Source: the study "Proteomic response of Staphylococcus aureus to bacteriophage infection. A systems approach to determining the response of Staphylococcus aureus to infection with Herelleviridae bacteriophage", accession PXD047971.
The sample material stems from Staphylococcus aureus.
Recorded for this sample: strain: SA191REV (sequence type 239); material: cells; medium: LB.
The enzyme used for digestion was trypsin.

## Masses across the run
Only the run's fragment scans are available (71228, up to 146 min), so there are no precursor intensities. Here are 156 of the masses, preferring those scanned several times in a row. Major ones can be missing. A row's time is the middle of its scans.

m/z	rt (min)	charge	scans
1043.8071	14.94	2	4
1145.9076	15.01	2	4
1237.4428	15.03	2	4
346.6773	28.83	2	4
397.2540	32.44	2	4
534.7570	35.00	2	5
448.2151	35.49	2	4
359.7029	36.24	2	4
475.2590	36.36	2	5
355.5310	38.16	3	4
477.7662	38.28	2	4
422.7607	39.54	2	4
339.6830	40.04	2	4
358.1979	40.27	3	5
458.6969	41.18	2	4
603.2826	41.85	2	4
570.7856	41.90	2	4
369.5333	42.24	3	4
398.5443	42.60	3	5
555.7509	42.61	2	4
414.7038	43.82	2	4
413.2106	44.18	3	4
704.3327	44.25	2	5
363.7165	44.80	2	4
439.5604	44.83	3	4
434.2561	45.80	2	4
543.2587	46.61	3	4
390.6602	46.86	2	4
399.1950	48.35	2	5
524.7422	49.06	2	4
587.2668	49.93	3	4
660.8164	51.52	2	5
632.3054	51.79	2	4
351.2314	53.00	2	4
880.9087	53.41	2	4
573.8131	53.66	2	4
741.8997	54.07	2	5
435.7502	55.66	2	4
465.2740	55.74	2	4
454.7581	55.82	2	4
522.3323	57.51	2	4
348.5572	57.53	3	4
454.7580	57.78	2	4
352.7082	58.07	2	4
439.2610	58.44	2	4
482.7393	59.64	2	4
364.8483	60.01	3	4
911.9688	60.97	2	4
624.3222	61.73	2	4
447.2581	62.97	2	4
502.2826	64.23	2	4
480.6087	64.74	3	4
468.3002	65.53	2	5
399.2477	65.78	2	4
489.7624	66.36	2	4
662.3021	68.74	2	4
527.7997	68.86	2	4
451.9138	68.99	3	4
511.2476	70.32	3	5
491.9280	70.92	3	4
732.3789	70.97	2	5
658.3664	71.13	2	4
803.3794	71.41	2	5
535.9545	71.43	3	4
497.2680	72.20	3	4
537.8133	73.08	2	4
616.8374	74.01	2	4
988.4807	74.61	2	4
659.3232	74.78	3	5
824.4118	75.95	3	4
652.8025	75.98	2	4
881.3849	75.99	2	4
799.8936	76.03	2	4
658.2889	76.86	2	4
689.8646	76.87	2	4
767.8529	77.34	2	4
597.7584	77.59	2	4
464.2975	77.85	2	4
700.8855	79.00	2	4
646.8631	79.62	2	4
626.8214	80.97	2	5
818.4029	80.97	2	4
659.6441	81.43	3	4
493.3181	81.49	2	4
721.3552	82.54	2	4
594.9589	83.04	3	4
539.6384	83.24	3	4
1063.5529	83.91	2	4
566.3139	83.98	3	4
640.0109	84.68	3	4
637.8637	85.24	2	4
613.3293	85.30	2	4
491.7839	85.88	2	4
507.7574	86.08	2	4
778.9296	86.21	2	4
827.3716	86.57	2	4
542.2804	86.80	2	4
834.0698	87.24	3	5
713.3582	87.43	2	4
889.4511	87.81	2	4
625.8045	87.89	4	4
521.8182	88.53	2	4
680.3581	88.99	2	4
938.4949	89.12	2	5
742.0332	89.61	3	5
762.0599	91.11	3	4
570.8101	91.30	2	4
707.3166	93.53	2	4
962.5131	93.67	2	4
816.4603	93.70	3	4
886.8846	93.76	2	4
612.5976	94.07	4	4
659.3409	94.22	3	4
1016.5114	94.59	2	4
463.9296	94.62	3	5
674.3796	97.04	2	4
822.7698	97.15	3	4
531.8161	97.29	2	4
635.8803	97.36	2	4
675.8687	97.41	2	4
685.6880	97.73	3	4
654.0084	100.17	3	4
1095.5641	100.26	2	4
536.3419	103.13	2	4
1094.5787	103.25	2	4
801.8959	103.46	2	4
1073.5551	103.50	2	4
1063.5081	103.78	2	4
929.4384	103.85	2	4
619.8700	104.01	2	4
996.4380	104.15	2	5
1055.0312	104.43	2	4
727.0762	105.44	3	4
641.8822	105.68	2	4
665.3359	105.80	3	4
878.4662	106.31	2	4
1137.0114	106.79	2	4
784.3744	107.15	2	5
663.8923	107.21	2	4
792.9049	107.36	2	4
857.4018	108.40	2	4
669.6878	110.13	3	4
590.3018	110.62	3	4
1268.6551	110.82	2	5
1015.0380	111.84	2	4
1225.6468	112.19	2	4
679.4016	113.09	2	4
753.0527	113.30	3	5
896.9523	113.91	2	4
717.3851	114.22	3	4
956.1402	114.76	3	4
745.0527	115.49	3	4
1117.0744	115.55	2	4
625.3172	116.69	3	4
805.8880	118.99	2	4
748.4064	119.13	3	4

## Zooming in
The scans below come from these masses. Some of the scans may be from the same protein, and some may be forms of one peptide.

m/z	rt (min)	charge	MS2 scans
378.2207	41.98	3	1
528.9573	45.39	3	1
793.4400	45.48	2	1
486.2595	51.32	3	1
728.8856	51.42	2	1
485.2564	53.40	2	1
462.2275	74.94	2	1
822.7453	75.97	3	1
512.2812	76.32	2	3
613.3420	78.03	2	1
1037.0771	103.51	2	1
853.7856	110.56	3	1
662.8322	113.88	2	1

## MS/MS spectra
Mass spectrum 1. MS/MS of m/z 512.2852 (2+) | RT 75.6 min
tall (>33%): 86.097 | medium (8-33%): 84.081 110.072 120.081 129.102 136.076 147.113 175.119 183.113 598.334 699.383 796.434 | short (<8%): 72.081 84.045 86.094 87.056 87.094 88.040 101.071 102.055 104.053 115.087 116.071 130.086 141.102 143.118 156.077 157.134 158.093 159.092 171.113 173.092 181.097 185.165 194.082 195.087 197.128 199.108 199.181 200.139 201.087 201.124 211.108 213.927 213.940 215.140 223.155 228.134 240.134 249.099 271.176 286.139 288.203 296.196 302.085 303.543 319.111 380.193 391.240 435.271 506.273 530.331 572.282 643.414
Best candidate: LNPTYFIR (very strong)
Protein: Transcriptional regulatory protein LytR (lytR, P60609)
Fragment ions: y1 at 175.119 | y2 at 288.203 | y3 at 435.271 | y4 at 598.334 | y5 at 699.383 | y6 at 796.434 | b2 at 228.134 | y1-NH3 at 158.093 | y2-NH3 at 271.176 | b2-NH3 at 211.108 | a2 at 200.139 | PT-CO internal at 171.113 | PT-H2O internal at 181.097 | PT internal at 199.108 | immonium L/I at 86.097 | immonium N at 87.056 | immonium F at 120.081 | immonium Y at 136.076

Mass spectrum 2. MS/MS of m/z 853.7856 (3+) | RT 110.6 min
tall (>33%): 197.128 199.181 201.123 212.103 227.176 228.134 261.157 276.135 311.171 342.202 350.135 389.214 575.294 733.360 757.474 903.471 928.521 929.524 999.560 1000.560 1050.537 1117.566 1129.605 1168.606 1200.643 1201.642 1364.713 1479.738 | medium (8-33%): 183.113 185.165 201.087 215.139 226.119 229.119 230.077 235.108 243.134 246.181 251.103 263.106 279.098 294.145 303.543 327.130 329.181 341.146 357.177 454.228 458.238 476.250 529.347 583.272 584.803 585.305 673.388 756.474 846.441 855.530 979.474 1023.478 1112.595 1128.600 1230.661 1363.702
Best candidate: NPVFKPENLEINLFGISAWGANK selected as M+1 (very strong)
Protein: Na(+)-linked D-alanine glycine permease (SAMEA2078260_01793, A0A6H4T5Q7)
Fragment ions: y2 at 261.157 | y4 at 389.214 | y5 at 575.294 | y7 at 733.360 | y8 at 846.441 | y9 at 903.471 | y10 at 1050.537 | b2 at 212.103 | b3 at 311.171 | b4 at 458.238 | b6^2 at 342.202 | b10 at 1168.606 | b10^2 at 584.803 | b3-NH3 at 294.145 | GISA internal at 329.181 | PEN internal at 341.146 | ENL internal at 357.177 | PENL internal at 454.228 | PENLE internal at 583.272 | b10^2 M+1 at 585.305

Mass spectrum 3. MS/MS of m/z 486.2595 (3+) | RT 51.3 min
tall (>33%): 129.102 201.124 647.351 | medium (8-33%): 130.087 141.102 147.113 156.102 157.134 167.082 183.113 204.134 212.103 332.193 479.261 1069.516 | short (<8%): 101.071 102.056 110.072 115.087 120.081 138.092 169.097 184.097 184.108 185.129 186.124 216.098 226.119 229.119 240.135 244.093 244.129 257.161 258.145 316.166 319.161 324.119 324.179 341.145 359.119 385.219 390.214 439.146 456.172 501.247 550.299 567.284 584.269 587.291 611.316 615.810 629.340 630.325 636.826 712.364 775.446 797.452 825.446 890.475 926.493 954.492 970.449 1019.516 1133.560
Best candidate: ALVERPETLEDGK (strong)
Protein: Na(+)-linked D-alanine glycine permease (SAMEA2078260_01793, A0A6H4T5Q7)
Fragment ions: y1 at 147.113 | y2 at 204.134 | y3 at 319.161 | y10^2 at 587.291 | y11^2 at 636.826 | b2 at 185.129 | y1-H2O at 129.102 | y1-NH3 at 130.087 | y2-H2O at 186.124 | a2 at 157.134 | immonium E at 102.056
Probably co-isolated: DLPNEDKPAFGQK (3+, m/z 486.91): b2 at 229.119 | y3 at 332.193 | y4 at 479.261 | y5 at 550.299 | y6 at 647.351 | y7 at 775.446 | y8 at 890.475 | y9 at 1019.516 | y10 at 1133.560

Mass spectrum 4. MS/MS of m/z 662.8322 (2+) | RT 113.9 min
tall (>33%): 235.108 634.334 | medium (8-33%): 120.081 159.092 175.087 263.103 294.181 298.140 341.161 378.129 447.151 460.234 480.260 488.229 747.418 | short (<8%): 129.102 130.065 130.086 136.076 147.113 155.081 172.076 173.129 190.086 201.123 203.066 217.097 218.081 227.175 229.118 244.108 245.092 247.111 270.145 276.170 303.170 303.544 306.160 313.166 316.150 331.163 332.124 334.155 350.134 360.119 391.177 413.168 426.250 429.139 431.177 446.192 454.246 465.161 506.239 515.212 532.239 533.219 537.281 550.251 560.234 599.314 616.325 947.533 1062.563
Best candidate: DFDSLIPGWFK (very strong)
Protein: Na(+)-linked D-alanine glycine permease (SAMEA2078260_01793, A0A6H4T5Q7)
Fragment ions: y1 at 147.113 | y2 at 294.181 | y3 at 480.260 | y4 at 537.281 | y5 at 634.334 | y6 at 747.418 | y8 at 947.533 | y9 at 1062.563 | b2 at 263.103 | b3 at 378.129 | b4 at 465.161 | y1-H2O at 129.102 | y1-NH3 at 130.086 | y2-H2O at 276.170 | b2-H2O at 245.092 | b3-H2O at 360.119 | b4-H2O at 447.151 | b5-H2O at 560.234 | a2 at 235.108 | a3 at 350.134 | PG internal at 155.081 | SL-CO internal at 173.129 | SL internal at 201.123 | DS internal at 203.066 | LI internal at 227.175 | GW internal at 244.108 | DSL-H2O internal at 298.140 | WF-CO internal at 306.160 | DSL internal at 316.150 | WF internal at 334.155 | PGW internal at 341.161 | GWF internal at 391.177 | IPGW internal at 454.246 | PGWF internal at 488.229 | immonium F at 120.081 | immonium W at 159.092

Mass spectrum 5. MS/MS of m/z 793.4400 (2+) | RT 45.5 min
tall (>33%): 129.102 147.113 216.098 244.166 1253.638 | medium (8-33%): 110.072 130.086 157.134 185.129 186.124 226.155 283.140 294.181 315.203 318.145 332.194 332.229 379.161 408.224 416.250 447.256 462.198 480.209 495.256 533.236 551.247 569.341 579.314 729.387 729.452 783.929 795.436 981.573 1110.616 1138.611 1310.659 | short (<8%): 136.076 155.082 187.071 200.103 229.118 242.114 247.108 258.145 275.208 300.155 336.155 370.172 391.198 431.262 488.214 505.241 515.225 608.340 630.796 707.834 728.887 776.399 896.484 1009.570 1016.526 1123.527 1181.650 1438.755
Best candidate: ALVERPETLEDGKK selected as M+1 (strong)
Protein: Na(+)-linked D-alanine glycine permease (SAMEA2078260_01793, A0A6H4T5Q7)
Fragment ions: y1 at 147.113 | y2 at 275.208 | y3 at 332.229 | y4 at 447.256 | y9 at 1016.526 | b2 at 185.129 | b5 at 569.341 | b7 at 795.436 | b8 at 896.484 | b9 at 1009.570 | b10 at 1138.611 | b11 at 1253.638 | b12 at 1310.659 | b13 at 1438.755 | y1-H2O at 129.102 | y1-NH3 at 130.086 | y3-NH3 at 315.203 | a2 at 157.134 | a9 at 981.573 | a10 at 1110.616 | precursor-H2O^2 at 783.929

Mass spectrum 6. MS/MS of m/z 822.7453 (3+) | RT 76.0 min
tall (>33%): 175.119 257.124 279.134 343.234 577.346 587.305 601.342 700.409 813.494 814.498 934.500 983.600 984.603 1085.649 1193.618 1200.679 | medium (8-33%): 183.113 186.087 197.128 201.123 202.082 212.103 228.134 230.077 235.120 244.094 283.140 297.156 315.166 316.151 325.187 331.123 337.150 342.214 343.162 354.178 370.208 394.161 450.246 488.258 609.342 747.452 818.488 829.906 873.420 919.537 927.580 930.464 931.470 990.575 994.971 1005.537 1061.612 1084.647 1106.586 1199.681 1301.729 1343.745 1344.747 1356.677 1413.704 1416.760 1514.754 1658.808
Best candidate: GLFSNEAGMGSAPNAAATAAVPHPVK selected as M+1 (moderate); alternatively GLFSN[+0.9840]EAGMGSAPNAAATAAVPHPVK (very weak)
The extra dalton could be deamidation or an isotope peak.
Protein: Na(+)-linked D-alanine glycine permease (SAMEA2078260_01793, A0A6H4T5Q7)
Fragment ions, taking the likeliest candidate: y3 at 343.234 | y5 at 577.346 | y7 at 747.452 | y8 at 818.488 | y9 at 919.537 | y10 at 990.575 | y11 at 1061.612 | y14 at 1343.745 | y14 M+1 at 1344.747

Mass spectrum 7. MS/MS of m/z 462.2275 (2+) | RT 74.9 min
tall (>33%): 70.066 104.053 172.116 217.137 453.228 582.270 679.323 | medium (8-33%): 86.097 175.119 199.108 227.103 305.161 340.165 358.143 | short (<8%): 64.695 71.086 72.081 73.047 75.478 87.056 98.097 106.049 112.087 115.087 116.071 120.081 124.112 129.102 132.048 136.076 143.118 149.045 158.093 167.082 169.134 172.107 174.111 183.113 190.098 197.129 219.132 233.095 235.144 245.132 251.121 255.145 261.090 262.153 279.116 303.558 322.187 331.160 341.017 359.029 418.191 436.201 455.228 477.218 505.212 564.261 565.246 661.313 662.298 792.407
Best candidate: MLPEMFR (very strong)
Protein: Na(+)-linked D-alanine glycine permease (SAMEA2078260_01793, A0A6H4T5Q7)
Fragment ions: y1 at 175.119 | y2 at 322.187 | y3 at 453.228 | y4 at 582.270 | y5 at 679.323 | y5^2 at 340.165 | y6 at 792.407 | b2 at 245.132 | y1-NH3 at 158.093 | y2-NH3 at 305.161 | y3-NH3 at 436.201 | y4-H2O at 564.261 | y4-NH3 at 565.246 | y5-H2O at 661.313 | y5-NH3 at 662.298 | y5-H2O^2 at 331.160 | a2 at 217.137 | PE-CO internal at 199.108 | PE internal at 227.103 | EM-CO internal at 233.095 | MF-CO internal at 251.121 | EM internal at 261.090 | MF internal at 279.116 | PEM internal at 358.143 | PEMF internal at 505.212 | immonium P at 70.066 | immonium L/I at 86.097 | immonium M at 104.053 | immonium R-NH3 at 112.087 | immonium F at 120.081

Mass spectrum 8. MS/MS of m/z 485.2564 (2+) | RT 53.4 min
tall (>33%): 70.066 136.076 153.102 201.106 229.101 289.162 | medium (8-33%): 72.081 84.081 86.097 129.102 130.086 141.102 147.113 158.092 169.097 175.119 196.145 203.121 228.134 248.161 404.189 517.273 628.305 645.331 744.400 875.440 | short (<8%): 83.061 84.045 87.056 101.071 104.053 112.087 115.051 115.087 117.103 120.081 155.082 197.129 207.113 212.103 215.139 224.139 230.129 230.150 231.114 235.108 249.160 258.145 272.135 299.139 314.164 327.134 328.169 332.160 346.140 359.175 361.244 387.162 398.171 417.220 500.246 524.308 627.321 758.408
Best candidate: GGPAYYITK (very strong)
Protein: Na(+)-linked D-alanine glycine permease (SAMEA2078260_01793, A0A6H4T5Q7)
Fragment ions: y1 at 147.113 | y2 at 248.161 | y3 at 361.244 | y4 at 524.308 | y6 at 758.408 | b2 at 115.051 | b3 at 212.103 | y1-H2O at 129.102 | y1-NH3 at 130.086 | y2-H2O at 230.150 | a2 at 87.056 | PAY internal at 332.160 | AYY internal at 398.171 | immonium P at 70.066 | immonium K-NH3 at 84.081 | immonium L/I at 86.097 | immonium Y at 136.076

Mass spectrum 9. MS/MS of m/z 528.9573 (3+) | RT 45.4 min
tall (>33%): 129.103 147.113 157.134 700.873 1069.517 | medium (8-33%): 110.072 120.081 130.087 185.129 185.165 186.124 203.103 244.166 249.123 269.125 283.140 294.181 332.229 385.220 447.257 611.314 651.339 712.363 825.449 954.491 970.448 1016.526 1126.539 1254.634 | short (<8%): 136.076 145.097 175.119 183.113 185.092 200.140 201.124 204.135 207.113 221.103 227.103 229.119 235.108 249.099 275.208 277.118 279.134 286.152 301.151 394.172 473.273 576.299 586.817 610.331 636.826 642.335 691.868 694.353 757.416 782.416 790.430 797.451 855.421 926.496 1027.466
Relative to scan 3, the neutral mass is about 128.09 Da heavier. The peaks in common include scan 3's b2 and y1. Moved by the same mass, divided by the ion's charge: that scan's y2 to 332.229 (y3 here), y3 to 447.257 (y4 here), y10^2 to 651.339 (y11^2 here), y11^2 to 700.873 (y12^2 here).
Best candidate: ALVERPETLEDGKK (very strong)
Protein: Na(+)-linked D-alanine glycine permease (SAMEA2078260_01793, A0A6H4T5Q7)
Fragment ions: y1 at 147.113 | y2 at 275.208 | y3 at 332.229 | y4 at 447.257 | y5 at 576.299 | y7 at 790.430 | y9 at 1016.526 | y10^2 at 586.817 | y11^2 at 651.339 | y12^2 at 700.873 | y13^2 at 757.416 | b2 at 185.129 | y1-H2O at 129.103 | y1-NH3 at 130.087 | y11-H2O^2 at 642.335 | y12-H2O^2 at 691.868 | a2 at 157.134 | GK internal at 186.124 | VE-CO internal at 201.124 | PE internal at 227.103 | VE internal at 229.119 | ER internal at 286.152 | DGK internal at 301.151 | VER internal at 385.220

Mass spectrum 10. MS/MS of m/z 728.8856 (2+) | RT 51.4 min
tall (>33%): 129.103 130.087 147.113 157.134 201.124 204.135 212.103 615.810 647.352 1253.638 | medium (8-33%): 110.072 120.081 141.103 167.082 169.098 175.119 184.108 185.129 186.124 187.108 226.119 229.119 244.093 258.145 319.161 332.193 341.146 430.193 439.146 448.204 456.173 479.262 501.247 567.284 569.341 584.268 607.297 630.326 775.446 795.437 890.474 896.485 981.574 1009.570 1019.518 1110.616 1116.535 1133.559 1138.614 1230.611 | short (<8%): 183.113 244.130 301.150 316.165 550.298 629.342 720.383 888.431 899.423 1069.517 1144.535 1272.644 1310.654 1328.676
The same neutral mass as scan 3, at another charge and at about the same time. Shared peaks include scan 3's b2, y1, y2 and y3.
Best candidate: ALVERPETLEDGK (very strong)
Protein: Na(+)-linked D-alanine glycine permease (SAMEA2078260_01793, A0A6H4T5Q7)
Fragment ions: y1 at 147.113 | y2 at 204.135 | y3 at 319.161 | y4 at 448.204 | y8 at 888.431 | y11 at 1272.644 | b2 at 185.129 | b5 at 569.341 | b7 at 795.437 | b8 at 896.485 | b9 at 1009.570 | b10 at 1138.614 | b11 at 1253.638 | b12 at 1310.654 | y1-H2O at 129.103 | y1-NH3 at 130.087 | y2-H2O at 186.124 | y2-NH3 at 187.108 | y3-H2O at 301.150 | y4-H2O at 430.193 | a2 at 157.134 | a9 at 981.574 | a10 at 1110.616
Probably co-isolated: DLPNEDKPAFGQK (2+, m/z 729.86): b2 at 229.119 | y3 at 332.193 | y4 at 479.262 | y5 at 550.298 | y6 at 647.352 | y7 at 775.446 | y8 at 890.474 | y9 at 1019.518 | y10 at 1133.559 | y11 at 1230.611

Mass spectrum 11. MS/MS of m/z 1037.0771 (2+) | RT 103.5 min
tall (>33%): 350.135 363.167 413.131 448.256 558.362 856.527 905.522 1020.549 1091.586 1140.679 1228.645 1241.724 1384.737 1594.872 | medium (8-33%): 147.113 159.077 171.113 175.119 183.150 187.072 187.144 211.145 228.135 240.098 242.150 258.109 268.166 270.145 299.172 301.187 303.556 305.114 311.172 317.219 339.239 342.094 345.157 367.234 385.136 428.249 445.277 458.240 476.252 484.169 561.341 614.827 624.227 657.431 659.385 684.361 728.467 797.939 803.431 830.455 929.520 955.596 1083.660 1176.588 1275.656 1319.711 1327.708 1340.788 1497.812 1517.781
Best candidate: SAFGIEQVTGGAVGAAVLQGIK (strong)
Protein: Na(+)-linked D-alanine glycine permease (SAMEA2078260_01793, A0A6H4T5Q7)
Fragment ions: y1 at 147.113 | y3 at 317.219 | y4 at 445.277 | y5 at 558.362 | y6 at 657.431 | y7 at 728.467 | y9 at 856.527 | y10 at 955.596 | y12 at 1083.660 | y13 at 1140.679 | y14 at 1241.724 | y15 at 1340.788 | b2 at 159.077 | b4 at 363.167 | b5 at 476.252 | y4-NH3 at 428.249 | b4-H2O at 345.157 | b5-H2O at 458.240 | a5 at 448.256 | GAV internal at 228.135 | AAV internal at 242.150 | LQG internal at 299.172

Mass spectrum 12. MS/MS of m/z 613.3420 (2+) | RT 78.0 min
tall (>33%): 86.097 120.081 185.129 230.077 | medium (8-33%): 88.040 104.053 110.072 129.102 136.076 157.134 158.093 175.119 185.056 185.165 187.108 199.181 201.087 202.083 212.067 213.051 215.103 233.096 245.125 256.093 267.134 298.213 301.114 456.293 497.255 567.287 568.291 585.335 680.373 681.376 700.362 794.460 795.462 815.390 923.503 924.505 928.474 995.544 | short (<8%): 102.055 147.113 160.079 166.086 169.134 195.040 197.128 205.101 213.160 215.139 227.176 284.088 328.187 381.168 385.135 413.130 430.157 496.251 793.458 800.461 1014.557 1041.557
Best candidate: ALIIDDEPLAR (very strong)
Protein: Transcriptional regulatory protein LytR (lytR, P60609)
Fragment ions: y1 at 175.119 | y4 at 456.293 | y5 at 585.335 | y6 at 700.362 | y7 at 815.390 | y8 at 928.474 | y9 at 1041.557 | b2 at 185.129 | b3 at 298.213 | y1-NH3 at 158.093 | a2 at 157.134 | immonium L/I at 86.097 | immonium D at 88.040 | immonium E at 102.055
Probably co-isolated: DNAELIASFSR (2+, m/z 611.81): b2 at 230.077 | b3 at 301.114 | b4 at 430.157 | y4 at 496.251 | y5 at 567.287 | y6 at 680.373 | y7 at 793.458

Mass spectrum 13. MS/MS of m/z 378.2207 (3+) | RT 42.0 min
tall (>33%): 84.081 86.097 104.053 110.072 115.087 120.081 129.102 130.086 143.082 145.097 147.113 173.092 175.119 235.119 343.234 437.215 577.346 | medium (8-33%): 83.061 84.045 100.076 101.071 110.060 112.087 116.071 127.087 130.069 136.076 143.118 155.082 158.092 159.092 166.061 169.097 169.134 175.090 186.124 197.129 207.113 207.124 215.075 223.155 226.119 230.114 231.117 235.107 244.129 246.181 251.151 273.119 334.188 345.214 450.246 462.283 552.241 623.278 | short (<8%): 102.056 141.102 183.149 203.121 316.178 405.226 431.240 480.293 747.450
Best candidate: AAATAAVPHPVK (very strong)
Protein: Na(+)-linked D-alanine glycine permease (SAMEA2078260_01793, A0A6H4T5Q7)
Fragment ions: y1 at 147.113 | y2 at 246.181 | y3 at 343.234 | y4 at 480.293 | y5 at 577.346 | y7 at 747.450 | b2 at 143.082 | y1-H2O at 129.102 | y1-NH3 at 130.086 | y4-H2O at 462.283 | a2 at 115.087 | a3 at 186.124 | AAT-H2O internal at 226.119 | AAT internal at 244.129 | VPH internal at 334.188 | AVPH internal at 405.226 | VPHP internal at 431.240 | immonium K-NH3 at 84.081 | immonium H at 110.072

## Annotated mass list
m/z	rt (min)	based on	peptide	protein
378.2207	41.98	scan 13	AAATAAVPHPVK	Na(+)-linked D-alanine glycine permease (A0A6H4T5Q7)
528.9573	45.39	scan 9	ALVERPETLEDGKK	Na(+)-linked D-alanine glycine permease (A0A6H4T5Q7)
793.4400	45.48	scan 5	ALVERPETLEDGKK selected as M+1	Na(+)-linked D-alanine glycine permease (A0A6H4T5Q7)
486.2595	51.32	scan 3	ALVERPETLEDGK	Na(+)-linked D-alanine glycine permease (A0A6H4T5Q7)
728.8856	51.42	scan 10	ALVERPETLEDGK	Na(+)-linked D-alanine glycine permease (A0A6H4T5Q7)
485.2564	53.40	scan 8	GGPAYYITK	Na(+)-linked D-alanine glycine permease (A0A6H4T5Q7)
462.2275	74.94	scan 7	MLPEMFR	Na(+)-linked D-alanine glycine permease (A0A6H4T5Q7)
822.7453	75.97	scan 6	GLFSNEAGMGSAPNAAATAAVPHPVK selected as M+1 (uncertain)	Na(+)-linked D-alanine glycine permease (A0A6H4T5Q7)
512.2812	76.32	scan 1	LNPTYFIR	lytR
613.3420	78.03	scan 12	ALIIDDEPLAR	lytR
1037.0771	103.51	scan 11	SAFGIEQVTGGAVGAAVLQGIK	Na(+)-linked D-alanine glycine permease (A0A6H4T5Q7)
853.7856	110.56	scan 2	NPVFKPENLEINLFGISAWGANK selected as M+1	Na(+)-linked D-alanine glycine permease (A0A6H4T5Q7)
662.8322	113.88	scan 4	DFDSLIPGWFK	Na(+)-linked D-alanine glycine permease (A0A6H4T5Q7)

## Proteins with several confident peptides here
- Scans 1 and 12: 2 peptides of Transcriptional regulatory protein LytR (lytR, P60609). These scans cover residues 3-13 and 189-196 of its 246 residues.
- Scans 2, 3, 4, 5, 6, 7, 8, 9, 10, 11 and 13: 9 peptides of Na(+)-linked D-alanine glycine permease (SAMEA2078260_01793, A0A6H4T5Q7). These scans cover residues 3-13, 50-70, 141-149, 254-275, 277-302 and 458-480 of its 486 residues.